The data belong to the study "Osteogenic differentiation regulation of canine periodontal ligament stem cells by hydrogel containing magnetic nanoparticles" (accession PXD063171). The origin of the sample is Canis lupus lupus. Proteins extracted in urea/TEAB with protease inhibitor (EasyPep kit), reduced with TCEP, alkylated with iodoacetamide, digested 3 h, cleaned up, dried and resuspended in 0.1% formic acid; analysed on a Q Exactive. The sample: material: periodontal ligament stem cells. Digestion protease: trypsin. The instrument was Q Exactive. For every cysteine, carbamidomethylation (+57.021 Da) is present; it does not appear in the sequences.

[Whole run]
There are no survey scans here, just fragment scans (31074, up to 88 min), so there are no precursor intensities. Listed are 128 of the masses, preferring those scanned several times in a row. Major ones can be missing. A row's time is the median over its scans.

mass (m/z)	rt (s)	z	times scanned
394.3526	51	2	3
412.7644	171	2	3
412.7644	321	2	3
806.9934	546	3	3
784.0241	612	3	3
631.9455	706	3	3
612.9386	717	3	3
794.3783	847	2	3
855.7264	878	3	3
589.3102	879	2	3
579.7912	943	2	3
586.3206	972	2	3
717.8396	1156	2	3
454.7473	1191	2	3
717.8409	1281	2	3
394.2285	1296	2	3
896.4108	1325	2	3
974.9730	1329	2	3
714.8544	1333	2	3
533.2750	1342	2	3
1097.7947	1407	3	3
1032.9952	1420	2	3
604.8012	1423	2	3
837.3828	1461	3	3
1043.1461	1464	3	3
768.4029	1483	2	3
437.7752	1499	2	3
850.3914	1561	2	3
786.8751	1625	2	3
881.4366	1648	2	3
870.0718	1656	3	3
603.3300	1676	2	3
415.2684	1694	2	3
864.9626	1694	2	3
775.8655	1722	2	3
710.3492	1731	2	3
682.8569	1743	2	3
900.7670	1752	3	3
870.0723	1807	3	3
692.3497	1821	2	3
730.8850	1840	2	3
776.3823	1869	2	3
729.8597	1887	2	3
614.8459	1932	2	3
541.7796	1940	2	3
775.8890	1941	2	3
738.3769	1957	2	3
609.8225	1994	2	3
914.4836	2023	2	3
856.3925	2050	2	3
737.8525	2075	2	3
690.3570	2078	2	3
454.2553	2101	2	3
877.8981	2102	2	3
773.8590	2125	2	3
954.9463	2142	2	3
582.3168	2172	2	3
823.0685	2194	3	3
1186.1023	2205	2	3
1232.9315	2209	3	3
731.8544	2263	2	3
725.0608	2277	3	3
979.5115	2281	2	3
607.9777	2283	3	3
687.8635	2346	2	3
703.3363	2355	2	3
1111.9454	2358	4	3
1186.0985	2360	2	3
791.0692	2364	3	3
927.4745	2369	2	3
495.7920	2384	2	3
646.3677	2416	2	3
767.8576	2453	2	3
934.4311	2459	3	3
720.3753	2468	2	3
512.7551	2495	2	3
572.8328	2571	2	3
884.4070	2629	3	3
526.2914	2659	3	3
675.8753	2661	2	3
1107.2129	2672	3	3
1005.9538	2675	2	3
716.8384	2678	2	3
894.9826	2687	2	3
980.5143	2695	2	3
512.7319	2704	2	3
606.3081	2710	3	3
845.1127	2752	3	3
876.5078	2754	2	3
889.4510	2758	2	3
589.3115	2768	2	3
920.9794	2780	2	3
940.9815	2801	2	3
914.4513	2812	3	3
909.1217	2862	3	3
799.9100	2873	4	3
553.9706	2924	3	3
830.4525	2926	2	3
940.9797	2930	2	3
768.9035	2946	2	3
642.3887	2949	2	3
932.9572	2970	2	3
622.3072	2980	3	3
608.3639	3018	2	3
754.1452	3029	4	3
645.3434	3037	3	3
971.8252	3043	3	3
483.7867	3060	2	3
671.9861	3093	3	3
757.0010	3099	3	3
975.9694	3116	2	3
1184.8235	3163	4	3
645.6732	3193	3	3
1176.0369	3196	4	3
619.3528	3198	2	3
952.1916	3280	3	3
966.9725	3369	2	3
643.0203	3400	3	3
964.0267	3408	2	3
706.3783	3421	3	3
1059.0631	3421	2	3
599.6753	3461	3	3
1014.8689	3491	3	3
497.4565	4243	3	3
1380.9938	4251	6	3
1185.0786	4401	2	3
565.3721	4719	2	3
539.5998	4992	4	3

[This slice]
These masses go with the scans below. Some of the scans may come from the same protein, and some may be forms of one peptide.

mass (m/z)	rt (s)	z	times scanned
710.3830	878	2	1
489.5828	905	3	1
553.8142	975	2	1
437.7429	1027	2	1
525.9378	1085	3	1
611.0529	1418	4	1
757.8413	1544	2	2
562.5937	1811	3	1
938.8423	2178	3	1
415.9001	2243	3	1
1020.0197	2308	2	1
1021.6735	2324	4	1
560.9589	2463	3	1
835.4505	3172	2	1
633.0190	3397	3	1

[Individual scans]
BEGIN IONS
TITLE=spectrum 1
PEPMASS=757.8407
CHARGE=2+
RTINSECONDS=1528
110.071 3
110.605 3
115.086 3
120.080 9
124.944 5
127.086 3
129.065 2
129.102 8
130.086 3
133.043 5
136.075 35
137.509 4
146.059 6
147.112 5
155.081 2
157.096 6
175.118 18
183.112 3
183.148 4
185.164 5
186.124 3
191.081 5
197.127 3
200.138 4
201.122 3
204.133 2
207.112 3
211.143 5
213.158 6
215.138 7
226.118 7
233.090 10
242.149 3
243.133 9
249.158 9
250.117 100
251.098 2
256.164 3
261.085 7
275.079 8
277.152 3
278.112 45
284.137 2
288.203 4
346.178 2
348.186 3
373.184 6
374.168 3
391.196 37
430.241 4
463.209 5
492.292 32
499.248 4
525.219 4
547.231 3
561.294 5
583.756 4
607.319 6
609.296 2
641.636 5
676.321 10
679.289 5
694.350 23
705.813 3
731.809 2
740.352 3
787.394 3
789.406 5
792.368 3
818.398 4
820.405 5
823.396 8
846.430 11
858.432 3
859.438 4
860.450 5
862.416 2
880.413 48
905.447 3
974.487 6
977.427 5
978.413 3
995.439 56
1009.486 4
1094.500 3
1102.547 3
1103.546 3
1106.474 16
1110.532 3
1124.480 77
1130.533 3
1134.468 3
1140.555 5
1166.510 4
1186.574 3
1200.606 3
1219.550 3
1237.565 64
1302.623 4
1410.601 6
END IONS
Peak identities: y(1)+ +R at 175.118, y(2)+ +L at 288.203, y(4)+ +GF at 492.292, y(5)+ +D at 607.319, y(6)+ +S at 694.350, y(7)+ +E at 823.396, y(8)+ +G at 880.413, y(9)+ +D at 995.439, y(10)+ +E at 1124.480, y(11)+ +L at 1237.565, b(2)+ +NY at 278.112, b(3)+ +L at 391.196, y(9)-H2O+ at 977.427, y(9)-NH3+ at 978.413, y(10)-H2O+ at 1106.474, y(11)-H2O+ at 1219.550, b(2)-NH3+ at 261.085, b(3)-H2O+ at 373.184, b(3)-NH3+ at 374.168, a(2)+ at 250.117, internal LE-CO at 215.138, internal LE at 243.133, internal YL-CO at 249.158, internal YL at 277.152, imm F at 120.080, imm Y at 136.075
Peptide call: NYLEDGESDGFLR (99%)
From: Transmembrane protein 59 (A0A8C0RUW9)

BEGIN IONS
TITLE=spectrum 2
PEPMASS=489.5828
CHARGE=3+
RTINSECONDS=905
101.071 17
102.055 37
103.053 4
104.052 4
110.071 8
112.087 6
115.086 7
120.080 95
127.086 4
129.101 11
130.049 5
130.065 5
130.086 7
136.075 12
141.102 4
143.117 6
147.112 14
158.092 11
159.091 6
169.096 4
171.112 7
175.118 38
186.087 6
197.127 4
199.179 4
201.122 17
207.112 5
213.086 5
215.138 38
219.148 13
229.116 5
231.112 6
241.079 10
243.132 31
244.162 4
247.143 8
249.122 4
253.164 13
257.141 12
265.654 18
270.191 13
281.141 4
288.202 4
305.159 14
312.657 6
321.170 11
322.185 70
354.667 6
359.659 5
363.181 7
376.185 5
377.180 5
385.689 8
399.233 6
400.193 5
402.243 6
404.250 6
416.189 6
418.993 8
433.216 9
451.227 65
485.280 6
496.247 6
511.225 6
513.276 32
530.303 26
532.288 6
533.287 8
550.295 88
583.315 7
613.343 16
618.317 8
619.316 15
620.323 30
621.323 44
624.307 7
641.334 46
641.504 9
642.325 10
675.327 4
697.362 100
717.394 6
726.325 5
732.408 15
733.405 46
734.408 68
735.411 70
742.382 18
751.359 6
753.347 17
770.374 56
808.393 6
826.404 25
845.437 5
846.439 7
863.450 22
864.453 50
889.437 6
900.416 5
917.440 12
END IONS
Peak identities: y(1)+ +R at 175.118, y(2)+ +F at 322.185, y(3)+ +E at 451.227, y(4)+ +V at 550.295, y(5)+ +F at 697.362, y(6)+ +E at 826.404, b(2)+ +LR at 270.191, b(3)+ +E at 399.233, b(4)+ +N at 513.276, b(4)++ at 257.141, b(5)+ +Q at 641.334, b(5)++ at 321.170, b(6)+ +E at 770.374, b(6)++ at 385.689, b(7)+ +F at 917.440, y(1)-NH3+ at 158.092, y(2)-NH3+ at 305.159, y(3)-H2O+ at 433.216, y(4)-H2O+ at 532.288, y(6)-H2O+ at 808.393, b(2)-NH3+ at 253.164, b(2)-NH3++ at 127.086, b(4)-NH3+ at 496.247, b(5)-NH3+ at 624.307, b(5)-NH3++ at 312.657, b(6)-NH3+ at 753.347, b(6)-NH3++ at 377.180, b(7)-NH3+ at 900.416, a(4)+ at 485.280, a(6)+ at 742.382, internal VE-CO at 201.122, internal FV-CO at 219.148, internal VE at 229.116, internal FV at 247.143, internal EFV at 376.185, internal REN at 400.193, imm Q at 101.071, imm E at 102.055, imm R-NH3 at 112.087, imm F at 120.080
Peptide call: LRENQEFVEFR (99%)
From: Nipsnap homolog 2 (NIPSNAP2, A0A8P0TDN5)

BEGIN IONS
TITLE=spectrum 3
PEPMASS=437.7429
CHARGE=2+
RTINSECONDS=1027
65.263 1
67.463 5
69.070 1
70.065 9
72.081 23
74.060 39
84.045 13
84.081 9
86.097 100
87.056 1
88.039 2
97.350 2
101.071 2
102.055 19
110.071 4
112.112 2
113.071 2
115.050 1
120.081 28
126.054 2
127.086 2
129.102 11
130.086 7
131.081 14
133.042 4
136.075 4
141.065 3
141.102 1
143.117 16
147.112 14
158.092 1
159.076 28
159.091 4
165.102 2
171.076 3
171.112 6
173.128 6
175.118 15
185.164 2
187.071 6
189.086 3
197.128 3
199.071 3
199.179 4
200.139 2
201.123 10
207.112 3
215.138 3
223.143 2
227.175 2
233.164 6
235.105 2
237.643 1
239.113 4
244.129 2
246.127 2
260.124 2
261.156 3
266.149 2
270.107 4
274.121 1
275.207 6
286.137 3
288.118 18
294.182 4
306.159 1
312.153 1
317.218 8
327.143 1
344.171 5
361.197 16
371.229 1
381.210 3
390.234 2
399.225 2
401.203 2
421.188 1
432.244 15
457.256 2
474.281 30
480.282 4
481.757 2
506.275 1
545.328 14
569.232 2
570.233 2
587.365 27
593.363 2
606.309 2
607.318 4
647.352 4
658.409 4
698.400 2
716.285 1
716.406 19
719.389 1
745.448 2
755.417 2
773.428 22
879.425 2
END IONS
Peak identities: y(1)+ +R at 175.118, y(2)+ +W at 361.197, y(3)+ +L at 474.281, y(4)+ +I at 587.365, y(4)++ at 294.182, y(5)+ +E at 716.406, y(6)+ +G at 773.428, b(2)+ +TG at 159.076, b(3)+ +E at 288.118, b(4)+ +I at 401.203, y(1)-NH3+ at 158.092, y(2)-NH3+ at 344.171, y(3)-NH3+ at 457.256, y(5)-H2O+ at 698.400, y(6)-H2O+ at 755.417, b(2)-H2O+ at 141.065, b(3)-H2O+ at 270.107, a(1)+ at 74.060, a(2)+ at 131.081, a(3)+ at 260.124, internal GE at 187.071, internal IL-CO at 199.179, internal IL at 227.175, imm E-H2O at 84.045, imm L/I at 86.097, imm E at 102.055, imm W at 159.091
Peptide call: TGEILWR (99%)
From: ER membrane protein complex subunit 1 (EMC1, A0A8I3RRF4)
Probably co-isolated: THSDQFLVSFK (3+, m/z 436.89): y(1)+ at 147.112, b(2)+ at 239.113, y(3)+ at 381.210, y(4)+ at 480.282, b(5)+ at 569.232, y(5)+ at 593.363

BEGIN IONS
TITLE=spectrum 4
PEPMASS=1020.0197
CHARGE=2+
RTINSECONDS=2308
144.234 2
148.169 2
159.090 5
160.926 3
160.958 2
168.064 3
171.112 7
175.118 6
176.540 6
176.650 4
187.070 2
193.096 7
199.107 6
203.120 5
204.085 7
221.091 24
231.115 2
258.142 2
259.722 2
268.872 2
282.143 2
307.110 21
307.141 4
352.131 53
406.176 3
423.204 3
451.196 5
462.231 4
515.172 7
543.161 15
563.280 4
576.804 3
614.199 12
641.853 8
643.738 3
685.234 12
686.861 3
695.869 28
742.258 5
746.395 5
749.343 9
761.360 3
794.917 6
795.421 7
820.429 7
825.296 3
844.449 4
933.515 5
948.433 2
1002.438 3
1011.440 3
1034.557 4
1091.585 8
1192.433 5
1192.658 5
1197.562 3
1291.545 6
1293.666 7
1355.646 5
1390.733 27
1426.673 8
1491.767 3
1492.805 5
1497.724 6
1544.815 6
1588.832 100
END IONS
Peak identities: y(1)+ +R at 175.118, y(7)+ at 820.429, y(8)+ +L at 933.515, y(9)+ +T at 1034.557, y(10)+ +G at 1091.585, y(12)+ +TT at 1293.666, y(13)+ +P at 1390.733, y(13)++ at 695.869, y(14)+ +T at 1491.767, y(14)++ at 746.395, y(15)+ +P at 1588.832, y(15)++ at 794.917, y(16)++ +V at 844.449, b(2)+ +GY at 221.091, b(3)+ +M at 352.131, b(4)+ +V at 451.196, b(9)+ at 948.433, y(13)-H2O++ at 686.861, a(2)+ at 193.096, a(4)+ at 423.204, internal VA at 171.112, internal PT at 199.107, internal MV-CO at 203.120, internal MV at 231.115, y(15)++ iso1 at 795.421
Peptide call: GYMVPTPTTGTLTCTVALR (99%)
From: Endoglin (ENG, J9P7F0)

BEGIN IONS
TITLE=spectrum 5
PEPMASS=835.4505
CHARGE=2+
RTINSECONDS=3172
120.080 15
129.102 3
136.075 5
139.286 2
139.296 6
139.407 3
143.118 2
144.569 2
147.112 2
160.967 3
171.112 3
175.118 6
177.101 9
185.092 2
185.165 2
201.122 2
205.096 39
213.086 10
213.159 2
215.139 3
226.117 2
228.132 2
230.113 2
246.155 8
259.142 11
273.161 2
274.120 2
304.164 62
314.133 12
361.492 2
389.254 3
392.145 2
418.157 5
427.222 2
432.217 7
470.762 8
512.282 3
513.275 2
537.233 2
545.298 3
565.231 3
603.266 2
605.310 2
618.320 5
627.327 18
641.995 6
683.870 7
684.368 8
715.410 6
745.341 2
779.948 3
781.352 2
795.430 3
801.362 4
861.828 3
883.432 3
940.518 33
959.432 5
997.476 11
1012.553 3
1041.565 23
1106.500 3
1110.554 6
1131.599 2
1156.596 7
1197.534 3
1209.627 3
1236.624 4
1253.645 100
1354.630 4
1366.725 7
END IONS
Peak identities: y(1)+ +R at 175.118, y(2)+ +A at 246.155, y(4)+ +GE at 432.217, y(5)+ +L at 545.298, y(7)+ +GL at 715.410, y(9)+ +PQ at 940.518, y(9)++ at 470.762, y(10)+ +T at 1041.565, y(11)+ +D at 1156.596, y(12)+ +P at 1253.645, y(12)++ at 627.327, y(13)+ +L at 1366.725, y(13)++ at 683.870, b(2)+ +GF at 205.096, b(3)+ +V at 304.164, y(10)-H2O++ at 512.282, y(12)-NH3+ at 1236.624, y(12)-H2O++ at 618.320, a(2)+ at 177.101, internal GL-CO at 143.118, internal GL at 171.112, internal PD-CO at 185.092, internal VL-CO at 185.165, internal PD at 213.086, internal VL at 213.159, internal PQ at 226.117, internal PDT at 314.133, imm F at 120.080, y(13)++ iso1 at 684.368
Peptide call: GFVLPDTPQGLLGEAR (99%)
From: Endoglin (ENG, J9P7F0)

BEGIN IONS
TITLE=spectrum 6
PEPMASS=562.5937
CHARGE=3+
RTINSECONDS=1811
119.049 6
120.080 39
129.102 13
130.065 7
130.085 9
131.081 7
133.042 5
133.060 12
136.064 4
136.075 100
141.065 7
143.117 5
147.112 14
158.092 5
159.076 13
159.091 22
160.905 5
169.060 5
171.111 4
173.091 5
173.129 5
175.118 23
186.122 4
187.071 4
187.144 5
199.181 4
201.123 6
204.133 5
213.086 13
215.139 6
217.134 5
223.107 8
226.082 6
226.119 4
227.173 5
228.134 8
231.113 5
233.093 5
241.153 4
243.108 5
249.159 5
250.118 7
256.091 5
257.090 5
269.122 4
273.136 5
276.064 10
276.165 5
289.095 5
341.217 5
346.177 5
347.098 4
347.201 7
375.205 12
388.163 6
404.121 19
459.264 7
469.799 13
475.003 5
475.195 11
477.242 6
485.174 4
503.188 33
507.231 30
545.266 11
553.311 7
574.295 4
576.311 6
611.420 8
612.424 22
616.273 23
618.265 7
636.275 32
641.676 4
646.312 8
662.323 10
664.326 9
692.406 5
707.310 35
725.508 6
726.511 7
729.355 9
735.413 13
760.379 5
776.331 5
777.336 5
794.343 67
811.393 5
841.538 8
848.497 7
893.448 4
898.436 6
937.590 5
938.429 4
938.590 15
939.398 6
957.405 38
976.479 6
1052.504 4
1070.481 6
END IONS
Peak identities: y(1)+ +R at 175.118, y(2)+ +T at 276.165, y(3)+ +A at 347.201, y(4)+ +C at 507.231, y(5)+ +E at 636.275, y(6)+ +A at 707.310, y(7)+ +S at 794.343, y(8)+ +Y at 957.405, y(9)+ +L at 1070.481, b(2)+ +DC at 276.064, b(3)+ +A at 347.098, b(4)+ +G at 404.121, b(5)+ +V at 503.188, b(6)+ +I at 616.273, b(7)+ +L at 729.355, y(1)-NH3+ at 158.092, y(5)-H2O+ at 618.265, y(7)-H2O+ at 776.331, y(8)-H2O+ at 939.398, b(5)-H2O+ at 485.174, a(5)+ at 475.195, internal SA-CO at 131.081, internal SA-H2O at 141.065, internal SA at 159.076, internal AT at 173.091, internal IL-CO at 199.181, internal IL at 227.173, internal AGV at 228.134, internal CAG at 289.095, internal AGVI at 341.217, internal CAGV at 388.163, imm C(cam) at 133.042, imm Y at 136.075
Peptide call: DCAGVILYSAECATR (99%)
From: Isovaleryl-CoA dehydrogenase, mitochondrial (IVD, A0A8P0SE91)

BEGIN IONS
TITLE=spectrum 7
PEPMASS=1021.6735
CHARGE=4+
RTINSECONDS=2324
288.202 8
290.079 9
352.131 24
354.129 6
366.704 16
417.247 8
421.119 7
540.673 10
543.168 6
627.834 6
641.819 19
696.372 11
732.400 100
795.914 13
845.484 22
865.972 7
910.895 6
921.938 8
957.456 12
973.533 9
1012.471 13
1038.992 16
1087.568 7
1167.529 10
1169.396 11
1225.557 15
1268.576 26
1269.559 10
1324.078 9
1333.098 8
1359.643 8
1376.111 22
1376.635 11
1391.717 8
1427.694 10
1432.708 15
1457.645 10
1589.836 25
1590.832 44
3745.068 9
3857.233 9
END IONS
Peak identities: y(2)+ +LR at 288.202, y(3)+ +E at 417.247, y(6)+ +PFA at 732.400, y(6)++ at 366.704, y(7)+ +L at 845.484, y(8)+ +Q at 973.533, y(12)+ at 1432.708, y(15)++ +CHL at 921.938, y(16)++ +A at 957.456, y(17)++ +Y at 1038.992, y(19)++ +EQ at 1167.529, y(21)++ +SD at 1268.576, y(23)++ +SQ at 1376.111, y(24)++ +Y at 1457.645, b(3)+ +MEC at 421.119, b(10)+ at 1169.396, y(22)-NH3++ at 1324.078, internal EC at 290.079
Peptide call: MECESACTEAYSQSDEQYACHLGCQNQLPFAELR with an M+1 precursor (90%)
From: Transmembrane protein 59 (A0A8C0RUW9)

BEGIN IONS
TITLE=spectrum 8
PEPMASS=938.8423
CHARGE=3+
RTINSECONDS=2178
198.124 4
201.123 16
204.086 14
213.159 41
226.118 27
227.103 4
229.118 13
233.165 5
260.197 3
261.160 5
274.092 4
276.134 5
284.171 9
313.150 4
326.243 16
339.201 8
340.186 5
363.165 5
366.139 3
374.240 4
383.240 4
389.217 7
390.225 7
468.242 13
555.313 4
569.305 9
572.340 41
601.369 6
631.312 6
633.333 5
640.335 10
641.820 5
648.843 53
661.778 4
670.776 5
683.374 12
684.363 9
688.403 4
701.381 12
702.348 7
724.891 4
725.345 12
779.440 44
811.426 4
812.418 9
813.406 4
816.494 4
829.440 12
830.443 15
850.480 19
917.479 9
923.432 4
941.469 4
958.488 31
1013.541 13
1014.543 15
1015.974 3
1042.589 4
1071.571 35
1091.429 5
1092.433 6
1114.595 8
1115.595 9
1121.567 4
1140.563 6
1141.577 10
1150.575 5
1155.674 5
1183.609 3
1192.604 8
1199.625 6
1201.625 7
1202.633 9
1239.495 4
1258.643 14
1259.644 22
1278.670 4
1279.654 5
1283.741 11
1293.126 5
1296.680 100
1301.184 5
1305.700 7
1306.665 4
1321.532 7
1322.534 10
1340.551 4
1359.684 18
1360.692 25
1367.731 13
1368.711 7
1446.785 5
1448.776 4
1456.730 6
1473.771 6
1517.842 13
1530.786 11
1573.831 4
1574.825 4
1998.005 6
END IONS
Peak identities: y(2)+ +LK at 260.197, y(3)+ +N at 374.240, y(5)+ +PT at 572.340, y(6)+ +E at 701.381, y(7)+ +Q at 829.440, y(8)+ +E at 958.488, y(9)+ +L at 1071.571, y(10)+ +Q at 1199.625, y(11)+ +P at 1296.680, y(11)++ at 648.843, y(12)+ +A at 1367.731, y(12)++ at 684.363, y(13)+ +Y at 1530.786, y(17)+ at 1998.005, y(22)++ at 1301.184, b(2)+ +IV at 213.159, b(3)+ +I at 326.243, b(5)+ +FQ at 601.369, b(6)+ +S at 688.403, b(7)+ +K at 816.494, b(9)+ +PE at 1042.589, b(10)+ +I at 1155.674, b(11)+ +Q at 1283.741, b(12)+ +Y at 1446.785, b(13)+ +A at 1517.842, y(5)-NH3+ at 555.313, y(6)-H2O+ at 683.374, y(7)-H2O+ at 811.426, y(7)-NH3+ at 812.418, y(8)-NH3+ at 941.469, y(11)-H2O+ at 1278.670, y(11)-NH3+ at 1279.654, y(11)-NH3++ at 640.335, internal PQ-CO at 198.124, internal PQ at 226.118, internal PE at 227.103, internal IF-CO at 233.165, internal IF at 261.160, internal FQ at 276.134, internal PTN at 313.150, internal PQL at 339.201, internal PEI at 340.186, internal FQS at 363.165, internal IFQ at 389.217, internal PEIQ at 468.242, internal PEIQY at 631.312, internal PEIQYA at 702.348, internal PQLEQE at 725.345, y(7)+ iso1 at 830.443
Peptide call: IVIFQSKPEIQYAPQLEQEPTNLK with an M+1 precursor (99%)
From: Transmembrane protein 59 (A0A8C0RUW9)

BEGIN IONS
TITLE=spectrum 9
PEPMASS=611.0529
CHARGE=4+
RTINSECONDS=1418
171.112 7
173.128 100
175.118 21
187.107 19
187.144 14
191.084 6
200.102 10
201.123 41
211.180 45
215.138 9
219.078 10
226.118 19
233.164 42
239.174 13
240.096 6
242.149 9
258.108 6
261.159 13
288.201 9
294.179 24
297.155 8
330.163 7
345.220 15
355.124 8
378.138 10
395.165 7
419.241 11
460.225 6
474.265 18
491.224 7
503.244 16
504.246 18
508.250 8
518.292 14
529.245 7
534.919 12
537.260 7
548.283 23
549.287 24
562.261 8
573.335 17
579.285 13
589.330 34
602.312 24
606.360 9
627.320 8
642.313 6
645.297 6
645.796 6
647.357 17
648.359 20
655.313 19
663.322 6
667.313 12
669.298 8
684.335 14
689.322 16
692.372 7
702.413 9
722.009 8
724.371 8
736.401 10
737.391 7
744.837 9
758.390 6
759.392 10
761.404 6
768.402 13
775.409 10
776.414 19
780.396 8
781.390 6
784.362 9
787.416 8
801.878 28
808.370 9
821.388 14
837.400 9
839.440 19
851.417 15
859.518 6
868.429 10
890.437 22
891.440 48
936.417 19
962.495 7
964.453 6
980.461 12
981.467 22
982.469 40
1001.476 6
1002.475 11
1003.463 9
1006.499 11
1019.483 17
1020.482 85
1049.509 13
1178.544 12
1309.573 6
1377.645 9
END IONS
Peak identities: y(2)+ +FK at 294.179, y(4)+ +NE at 537.260, y(5)+ +F at 684.335, y(6)+ +H at 821.388, y(7)+ +D at 936.417, y(8)+ +I at 1049.509, y(9)+ +E at 1178.544, y(11)+ +AQ at 1377.645, y(11)++ at 689.322, y(13)++ +PQ at 801.878, y(13)+++ at 534.919, y(14)++ +A at 837.400, b(2)+ +FL at 261.159, b(5)+ +QEH at 655.313, b(6)+ +L at 768.402, b(7)+ +A at 839.440, y(5)-NH3+ at 667.313, y(10)-NH3++ at 645.297, y(12)-NH3++ at 744.837, b(17)-NH3++ at 1001.476, a(2)+ at 233.164, a(5)+ at 627.320, internal APQ at 297.155, internal QEH at 395.165, internal HLAP at 419.241, internal LQEH at 508.250, y(10)-NH3++ iso1 at 645.796
Peptide call: FLQEHLAPQAQEIDHFNEFK (99%)
From: Isovaleryl-CoA dehydrogenase, mitochondrial (IVD, A0A8P0SE91)

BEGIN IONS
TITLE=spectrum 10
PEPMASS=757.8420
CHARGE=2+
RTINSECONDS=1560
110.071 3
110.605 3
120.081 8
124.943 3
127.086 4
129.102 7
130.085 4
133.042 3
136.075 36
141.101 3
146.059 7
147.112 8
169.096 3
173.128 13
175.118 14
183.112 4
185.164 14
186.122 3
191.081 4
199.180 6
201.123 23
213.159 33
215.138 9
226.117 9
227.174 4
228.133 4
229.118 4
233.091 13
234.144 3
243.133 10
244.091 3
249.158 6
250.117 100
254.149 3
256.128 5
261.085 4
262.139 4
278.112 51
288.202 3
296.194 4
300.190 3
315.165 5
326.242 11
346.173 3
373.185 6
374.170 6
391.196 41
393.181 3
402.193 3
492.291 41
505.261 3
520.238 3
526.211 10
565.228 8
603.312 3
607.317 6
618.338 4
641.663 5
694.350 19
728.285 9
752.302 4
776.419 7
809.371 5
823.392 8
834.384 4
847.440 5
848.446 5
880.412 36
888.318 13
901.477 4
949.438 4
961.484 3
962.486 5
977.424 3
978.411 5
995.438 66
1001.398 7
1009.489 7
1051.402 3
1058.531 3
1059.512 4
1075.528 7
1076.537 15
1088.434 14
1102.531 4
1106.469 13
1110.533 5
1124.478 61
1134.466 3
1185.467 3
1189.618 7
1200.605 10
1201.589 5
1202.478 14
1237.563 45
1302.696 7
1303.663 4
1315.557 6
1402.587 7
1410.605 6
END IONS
Same precursor as scan 1. The peaks in common include that scan's y(4)+, y(5)+, y(6)+, y(7)+, y(8)+, y(9)+, y(10)+ and y(11)+.
Peak identities: y(1)+ +R at 175.118, y(2)+ +L at 288.202, y(4)+ +GF at 492.291, y(5)+ +D at 607.317, y(6)+ +S at 694.350, y(7)+ +E at 823.392, y(8)+ +G at 880.412, y(9)+ +D at 995.438, y(10)+ +E at 1124.478, y(11)+ +L at 1237.563, b(2)+ +NY at 278.112, b(3)+ +L at 391.196, b(4)+ +E at 520.238, y(9)-H2O+ at 977.424, y(9)-NH3+ at 978.411, y(10)-H2O+ at 1106.469, b(2)-NH3+ at 261.085, b(3)-H2O+ at 373.185, b(3)-NH3+ at 374.170, a(2)+ at 250.117, internal LE-CO at 215.138, internal LE at 243.133, imm F at 120.081, imm Y at 136.075
Peptide call: NYLEDGESDGFLR (99%)
From: Transmembrane protein 59 (A0A8C0RUW9)

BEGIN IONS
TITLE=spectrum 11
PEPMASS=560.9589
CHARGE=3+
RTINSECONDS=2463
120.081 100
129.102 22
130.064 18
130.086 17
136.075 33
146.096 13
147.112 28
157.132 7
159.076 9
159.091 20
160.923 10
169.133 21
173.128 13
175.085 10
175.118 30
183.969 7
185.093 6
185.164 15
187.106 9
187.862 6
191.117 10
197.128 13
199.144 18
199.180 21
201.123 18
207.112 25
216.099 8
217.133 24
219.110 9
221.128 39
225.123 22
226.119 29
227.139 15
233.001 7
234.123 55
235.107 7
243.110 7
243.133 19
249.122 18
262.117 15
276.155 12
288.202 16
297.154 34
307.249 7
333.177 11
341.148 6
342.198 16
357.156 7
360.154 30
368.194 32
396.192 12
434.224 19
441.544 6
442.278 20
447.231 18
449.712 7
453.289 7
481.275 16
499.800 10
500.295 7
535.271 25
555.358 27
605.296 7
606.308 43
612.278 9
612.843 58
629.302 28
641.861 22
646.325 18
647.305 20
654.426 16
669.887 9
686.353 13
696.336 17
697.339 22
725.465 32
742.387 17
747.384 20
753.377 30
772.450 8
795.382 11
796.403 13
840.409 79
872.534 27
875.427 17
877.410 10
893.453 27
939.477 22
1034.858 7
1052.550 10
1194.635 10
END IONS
Peak identities: y(1)+ +K at 147.112, y(2)+ +E at 276.155, y(3)+ +G at 333.177, y(4)+ +T at 434.224, y(5)+ +T at 535.271, y(6)+ +A at 606.308, y(7)+ +F at 753.377, y(8)+ +S at 840.409, y(9)+ +V at 939.477, y(12)+ +AAL at 1194.635, b(2)+ +NF at 262.117, b(6)+ at 629.302, b(7)+ +L at 742.387, y(1)-H2O+ at 129.102, y(1)-NH3+ at 130.086, b(6)-NH3+ at 612.278, a(2)+ at 234.123, internal PQA at 297.154, internal PQAA at 368.194, internal PQAAL at 481.275, imm F at 120.081
Peptide call: NFPQAALVSFATTGEK (99%)
From: ER membrane protein complex subunit 1 (EMC1, A0A8I3RRF4)

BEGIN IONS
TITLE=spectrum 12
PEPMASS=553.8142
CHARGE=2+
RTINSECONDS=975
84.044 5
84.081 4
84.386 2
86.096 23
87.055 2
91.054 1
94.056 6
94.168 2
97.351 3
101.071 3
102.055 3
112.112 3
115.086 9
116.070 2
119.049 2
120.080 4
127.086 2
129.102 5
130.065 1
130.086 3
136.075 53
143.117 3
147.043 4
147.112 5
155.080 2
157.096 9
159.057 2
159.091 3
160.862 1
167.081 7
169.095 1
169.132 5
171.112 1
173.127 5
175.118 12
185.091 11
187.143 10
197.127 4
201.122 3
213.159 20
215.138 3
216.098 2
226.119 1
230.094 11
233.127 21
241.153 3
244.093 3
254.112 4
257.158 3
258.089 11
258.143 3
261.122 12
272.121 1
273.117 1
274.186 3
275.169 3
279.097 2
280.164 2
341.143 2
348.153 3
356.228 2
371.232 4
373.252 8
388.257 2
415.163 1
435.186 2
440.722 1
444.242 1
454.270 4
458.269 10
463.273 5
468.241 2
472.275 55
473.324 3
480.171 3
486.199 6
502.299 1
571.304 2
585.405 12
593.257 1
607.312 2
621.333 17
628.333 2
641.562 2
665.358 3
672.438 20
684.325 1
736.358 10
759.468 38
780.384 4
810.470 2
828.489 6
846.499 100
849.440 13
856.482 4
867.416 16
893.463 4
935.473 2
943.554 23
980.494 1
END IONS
Peak identities: y(1)+ +R at 175.118, y(2)+ +V at 274.186, y(3)+ +V at 373.252, y(5)+ +LV at 585.405, y(6)+ +S at 672.438, y(7)+ +S at 759.468, y(8)+ +S at 846.499, y(9)+ +P at 943.554, y(9)++ at 472.275, b(2)+ +YP at 261.122, b(3)+ +S at 348.153, b(4)+ +S at 435.186, y(2)-NH3+ at 257.158, y(3)-NH3+ at 356.228, y(7)-H2O++ at 371.232, y(8)-H2O+ at 828.489, y(9)-H2O++ at 463.273, a(2)+ at 233.127, internal PS-CO at 157.096, internal PS-H2O at 167.081, internal SL-CO at 173.127, internal PS at 185.091, internal SL at 201.122, internal LV at 213.159, internal PSS-H2O at 254.112, internal PSS at 272.121, internal PSSSLV at 571.304, imm L/I at 86.096, imm Y at 136.075
Peptide call: YPSSSLVVVR (99%)
From: Transmembrane protein 59 (A0A8C0RUW9)

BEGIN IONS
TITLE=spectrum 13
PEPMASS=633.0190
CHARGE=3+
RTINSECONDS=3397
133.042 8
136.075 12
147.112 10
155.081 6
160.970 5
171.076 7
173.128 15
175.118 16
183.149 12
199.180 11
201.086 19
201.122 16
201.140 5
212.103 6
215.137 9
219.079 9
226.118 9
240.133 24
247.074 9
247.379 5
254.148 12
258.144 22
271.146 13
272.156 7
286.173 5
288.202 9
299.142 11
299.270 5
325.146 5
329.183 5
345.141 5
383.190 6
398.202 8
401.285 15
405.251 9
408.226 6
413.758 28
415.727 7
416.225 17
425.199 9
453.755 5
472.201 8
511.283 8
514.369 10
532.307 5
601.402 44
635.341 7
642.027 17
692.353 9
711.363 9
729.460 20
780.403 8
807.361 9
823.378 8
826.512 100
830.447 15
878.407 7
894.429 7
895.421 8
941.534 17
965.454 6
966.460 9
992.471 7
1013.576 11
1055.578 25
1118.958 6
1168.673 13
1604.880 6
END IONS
Peak identities: y(1)+ +R at 175.118, y(2)+ +L at 288.202, y(3)+ +L at 401.285, y(4)+ +I at 514.369, y(5)+ +S at 601.402, y(6)+ +Q at 729.460, y(7)+ +P at 826.512, y(7)++ at 413.758, y(8)+ +D at 941.534, y(9)+ +N at 1055.578, y(10)+ +L at 1168.673, b(3)+ +GSI at 258.144, b(4)+ +A at 329.183, y(7)-NH3++ at 405.251, b(3)-H2O+ at 240.133, b(5)-H2O+ at 398.202, b(6)-H2O+ at 511.283, b(8)-H2O+ at 711.363, internal SI-CO at 173.128, internal AE at 201.086, internal SI at 201.122, internal PQ at 226.118, internal ELND at 472.201
Peptide call: GSIASIAELNDPQSILLR (99%)
From: Endoglin (ENG, J9P7F0)

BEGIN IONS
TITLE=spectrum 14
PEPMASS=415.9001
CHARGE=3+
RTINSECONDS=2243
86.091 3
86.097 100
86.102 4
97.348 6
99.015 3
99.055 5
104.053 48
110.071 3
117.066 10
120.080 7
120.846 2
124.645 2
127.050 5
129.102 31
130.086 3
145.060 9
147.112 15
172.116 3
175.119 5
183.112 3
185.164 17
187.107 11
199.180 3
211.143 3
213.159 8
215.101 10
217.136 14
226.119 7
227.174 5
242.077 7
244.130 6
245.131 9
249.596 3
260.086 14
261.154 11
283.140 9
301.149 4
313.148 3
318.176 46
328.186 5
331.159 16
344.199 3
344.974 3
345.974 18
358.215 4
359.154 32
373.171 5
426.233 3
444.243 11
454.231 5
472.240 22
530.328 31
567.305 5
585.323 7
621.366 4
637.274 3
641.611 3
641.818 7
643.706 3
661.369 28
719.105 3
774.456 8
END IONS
Peak identities: y(1)+ +K at 147.112, y(2)+ +N at 261.154, y(3)+ +G at 318.176, y(5)+ +LV at 530.328, y(6)+ +M at 661.369, y(7)+ +I at 774.456, b(2)+ +GS at 145.060, b(3)+ +D at 260.086, b(4)+ +V at 359.154, b(5)+ +I at 472.240, b(6)+ +I at 585.323, y(1)-H2O+ at 129.102, y(1)-NH3+ at 130.086, y(2)-NH3+ at 244.130, y(3)-NH3+ at 301.149, b(2)-H2O+ at 127.050, b(3)-H2O+ at 242.077, b(5)-H2O+ at 454.231, b(6)-H2O+ at 567.305, a(2)+ at 117.066, a(4)+ at 331.159, a(5)+ at 444.243, internal VI-CO at 185.164, internal DV-CO at 187.107, internal II-CO at 199.180, internal VI at 213.159, internal DV at 215.101, internal IM-CO at 217.136, internal II at 227.174, internal IM at 245.131, internal DVI at 328.186, internal MLV at 344.199, internal IIM at 358.215, imm L/I at 86.097, imm M at 104.053
Peptide call: GSDVIIMLVGNK (99%)
From: RAB6A, member RAS oncogene family (RAB6A, A0A8C0YZ90)

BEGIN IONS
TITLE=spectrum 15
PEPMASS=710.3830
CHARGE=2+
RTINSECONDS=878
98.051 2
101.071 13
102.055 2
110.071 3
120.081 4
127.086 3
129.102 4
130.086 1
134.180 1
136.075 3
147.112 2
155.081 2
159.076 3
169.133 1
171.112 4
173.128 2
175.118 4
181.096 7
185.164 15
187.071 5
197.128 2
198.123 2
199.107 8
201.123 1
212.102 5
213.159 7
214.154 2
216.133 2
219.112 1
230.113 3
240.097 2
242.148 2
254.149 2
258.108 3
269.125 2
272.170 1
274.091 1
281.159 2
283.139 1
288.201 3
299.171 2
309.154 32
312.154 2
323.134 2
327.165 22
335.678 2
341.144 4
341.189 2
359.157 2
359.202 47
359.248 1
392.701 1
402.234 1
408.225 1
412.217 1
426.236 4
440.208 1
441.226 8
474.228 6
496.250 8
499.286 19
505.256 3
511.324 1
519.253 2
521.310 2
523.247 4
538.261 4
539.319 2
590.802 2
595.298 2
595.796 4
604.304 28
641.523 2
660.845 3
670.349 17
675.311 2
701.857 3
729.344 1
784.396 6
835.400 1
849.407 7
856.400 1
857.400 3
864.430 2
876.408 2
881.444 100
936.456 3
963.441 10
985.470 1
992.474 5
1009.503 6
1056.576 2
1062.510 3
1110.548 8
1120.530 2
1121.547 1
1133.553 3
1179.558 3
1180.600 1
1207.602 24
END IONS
Peak identities: y(1)+ +R at 175.118, y(3)+ +PS at 359.202, y(4)+ +D at 474.228, y(6)+ +PV at 670.349, y(6)++ at 335.678, y(7)+ +N at 784.396, y(7)++ at 392.701, y(8)+ +P at 881.444, y(8)++ at 441.226, y(9)+ +Q at 1009.503, y(9)++ at 505.256, y(10)+ +T at 1110.548, y(11)+ +P at 1207.602, y(11)++ at 604.304, y(12)++ +L at 660.845, b(2)+ +VL at 213.159, b(5)+ +PTQ at 539.319, y(3)-H2O+ at 341.189, y(6)-NH3++ at 327.165, y(9)-NH3+ at 992.474, y(9)-H2O++ at 496.250, y(11)-H2O++ at 595.298, y(11)-NH3++ at 595.796, b(5)-H2O+ at 521.310, a(2)+ at 185.164, a(5)+ at 511.324, internal PV-CO at 169.133, internal PT-CO at 171.112, internal PT-H2O at 181.096, internal PV at 197.128, internal PT at 199.107, internal PN at 212.102, internal TQ at 230.113, internal PNP at 309.154, internal PVD at 312.154, internal PNPV at 408.225, internal PNPVD at 523.247, internal PTQPN at 538.261, imm Q at 101.071
Peptide call: VLPTQPNPVDPSR (99%)
From: ER membrane protein complex subunit 1 (EMC1, A0A8I3RRF4)
Probably co-isolated: GEATVSFDDPPSAK (2+, m/z 710.83): y(1)+ at 147.112, b(2)+ at 187.071, b(3)+ at 258.108, b(4)+ at 359.157, y(4)+ at 402.234, y(5)+ at 499.286, y(8)+ at 876.408, y(9)+ at 963.441, y(10)+ at 1062.510

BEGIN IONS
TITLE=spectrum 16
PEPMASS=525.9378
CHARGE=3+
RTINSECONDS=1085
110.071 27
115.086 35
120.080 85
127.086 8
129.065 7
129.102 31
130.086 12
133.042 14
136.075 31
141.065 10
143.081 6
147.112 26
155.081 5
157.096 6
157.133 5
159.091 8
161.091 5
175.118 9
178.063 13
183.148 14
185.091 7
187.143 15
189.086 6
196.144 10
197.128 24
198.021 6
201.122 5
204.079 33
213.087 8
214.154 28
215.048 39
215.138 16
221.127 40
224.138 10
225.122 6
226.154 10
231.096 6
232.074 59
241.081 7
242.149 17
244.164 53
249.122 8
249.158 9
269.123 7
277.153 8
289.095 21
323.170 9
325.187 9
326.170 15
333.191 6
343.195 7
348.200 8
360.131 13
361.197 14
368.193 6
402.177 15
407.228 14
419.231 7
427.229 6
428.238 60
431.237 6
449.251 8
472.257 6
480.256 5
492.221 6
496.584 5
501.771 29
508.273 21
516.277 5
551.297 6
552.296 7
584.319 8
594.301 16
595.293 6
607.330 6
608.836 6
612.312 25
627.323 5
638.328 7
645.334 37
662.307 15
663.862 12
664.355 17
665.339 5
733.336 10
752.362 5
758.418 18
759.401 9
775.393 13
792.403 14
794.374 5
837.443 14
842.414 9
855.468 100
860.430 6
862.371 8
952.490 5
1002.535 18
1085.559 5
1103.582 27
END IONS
Peak identities: y(1)+ +K at 147.112, y(2)+ +P at 244.164, y(3)+ +Y at 407.228, y(4)+ +T at 508.273, y(5)+ +H at 645.334, y(5)++ at 323.170, y(6)+ +L at 758.418, y(7)+ +P at 855.468, y(7)++ at 428.238, y(8)+ +F at 1002.535, y(8)++ at 501.771, y(9)+ +T at 1103.582, y(9)++ at 552.296, y(10)++ +L at 608.836, b(2)+ +AC at 232.074, b(3)+ +Q at 360.131, y(1)-H2O+ at 129.102, y(1)-NH3+ at 130.086, y(2)-H2O+ at 226.154, y(5)-H2O+ at 627.323, y(7)-H2O++ at 419.231, y(11)-H2O++ at 663.862, y(11)-NH3++ at 664.355, a(2)+ at 204.079, internal LT-CO at 187.143, internal LT-H2O at 197.128, internal QL-CO at 214.154, internal LT at 215.138, internal TF-CO at 221.127, internal QL at 242.149, internal TF at 249.122, internal CQ at 289.095, internal QLT-H2O at 325.187, internal QLT at 343.195, internal PLH at 348.200, internal CQL at 402.177, internal PLHT at 449.251, internal PLHTY at 612.312, imm H at 110.071, imm F at 120.080, imm C(cam) at 133.042, imm Y at 136.075
Peptide call: ACQLTFPLHTYPK (99%)
From: Transmembrane protein 59 (A0A8C0RUW9)

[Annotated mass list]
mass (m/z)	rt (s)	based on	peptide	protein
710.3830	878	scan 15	VLPTQPNPVDPSR	EMC1
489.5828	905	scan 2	LRENQEFVEFR	NIPSNAP2
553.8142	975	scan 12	YPSSSLVVVR	Transmembrane protein 59 (A0A8C0RUW9)
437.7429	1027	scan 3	TGEILWR	EMC1
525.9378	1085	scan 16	ACQLTFPLHTYPK	Transmembrane protein 59 (A0A8C0RUW9)
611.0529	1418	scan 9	FLQEHLAPQAQEIDHFNEFK	IVD
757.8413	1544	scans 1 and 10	NYLEDGESDGFLR	Transmembrane protein 59 (A0A8C0RUW9)
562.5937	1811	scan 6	DCAGVILYSAECATR	IVD
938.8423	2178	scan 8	IVIFQSKPEIQYAPQLEQEPTNLK with an M+1 precursor	Transmembrane protein 59 (A0A8C0RUW9)
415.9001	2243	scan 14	GSDVIIMLVGNK	RAB6A
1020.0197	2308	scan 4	GYMVPTPTTGTLTCTVALR	ENG
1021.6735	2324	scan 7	MECESACTEAYSQSDEQYACHLGCQNQLPFAELR with an M+1 precursor	Transmembrane protein 59 (A0A8C0RUW9)
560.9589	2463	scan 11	NFPQAALVSFATTGEK	EMC1
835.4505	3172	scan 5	GFVLPDTPQGLLGEAR	ENG
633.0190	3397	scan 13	GSIASIAELNDPQSILLR	ENG

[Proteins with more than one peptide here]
- Scans 1, 7, 8, 10, 12 and 16: 5 peptides of Transmembrane protein 59 (A0A8C0RUW9). These scans cover residues 51-63, 105-138, 188-211, 231-243 and 302-311 of its 348 residues.
- Scans 3, 11 and 15: 3 peptides of ER membrane protein complex subunit 1 (EMC1, A0A8I3RRF4). These scans cover residues 72-78, 278-290 and 317-332 of its 1007 residues.
- Scans 4, 5 and 13: 3 peptides of Endoglin (ENG, J9P7F0). These scans cover residues 151-168, 286-301 and 535-553 of its 652 residues.
- Scans 6 and 9: 2 peptides of Isovaleryl-CoA dehydrogenase, mitochondrial (IVD, A0A8P0SE91). These scans cover residues 203-222 and 503-517 of its 570 residues.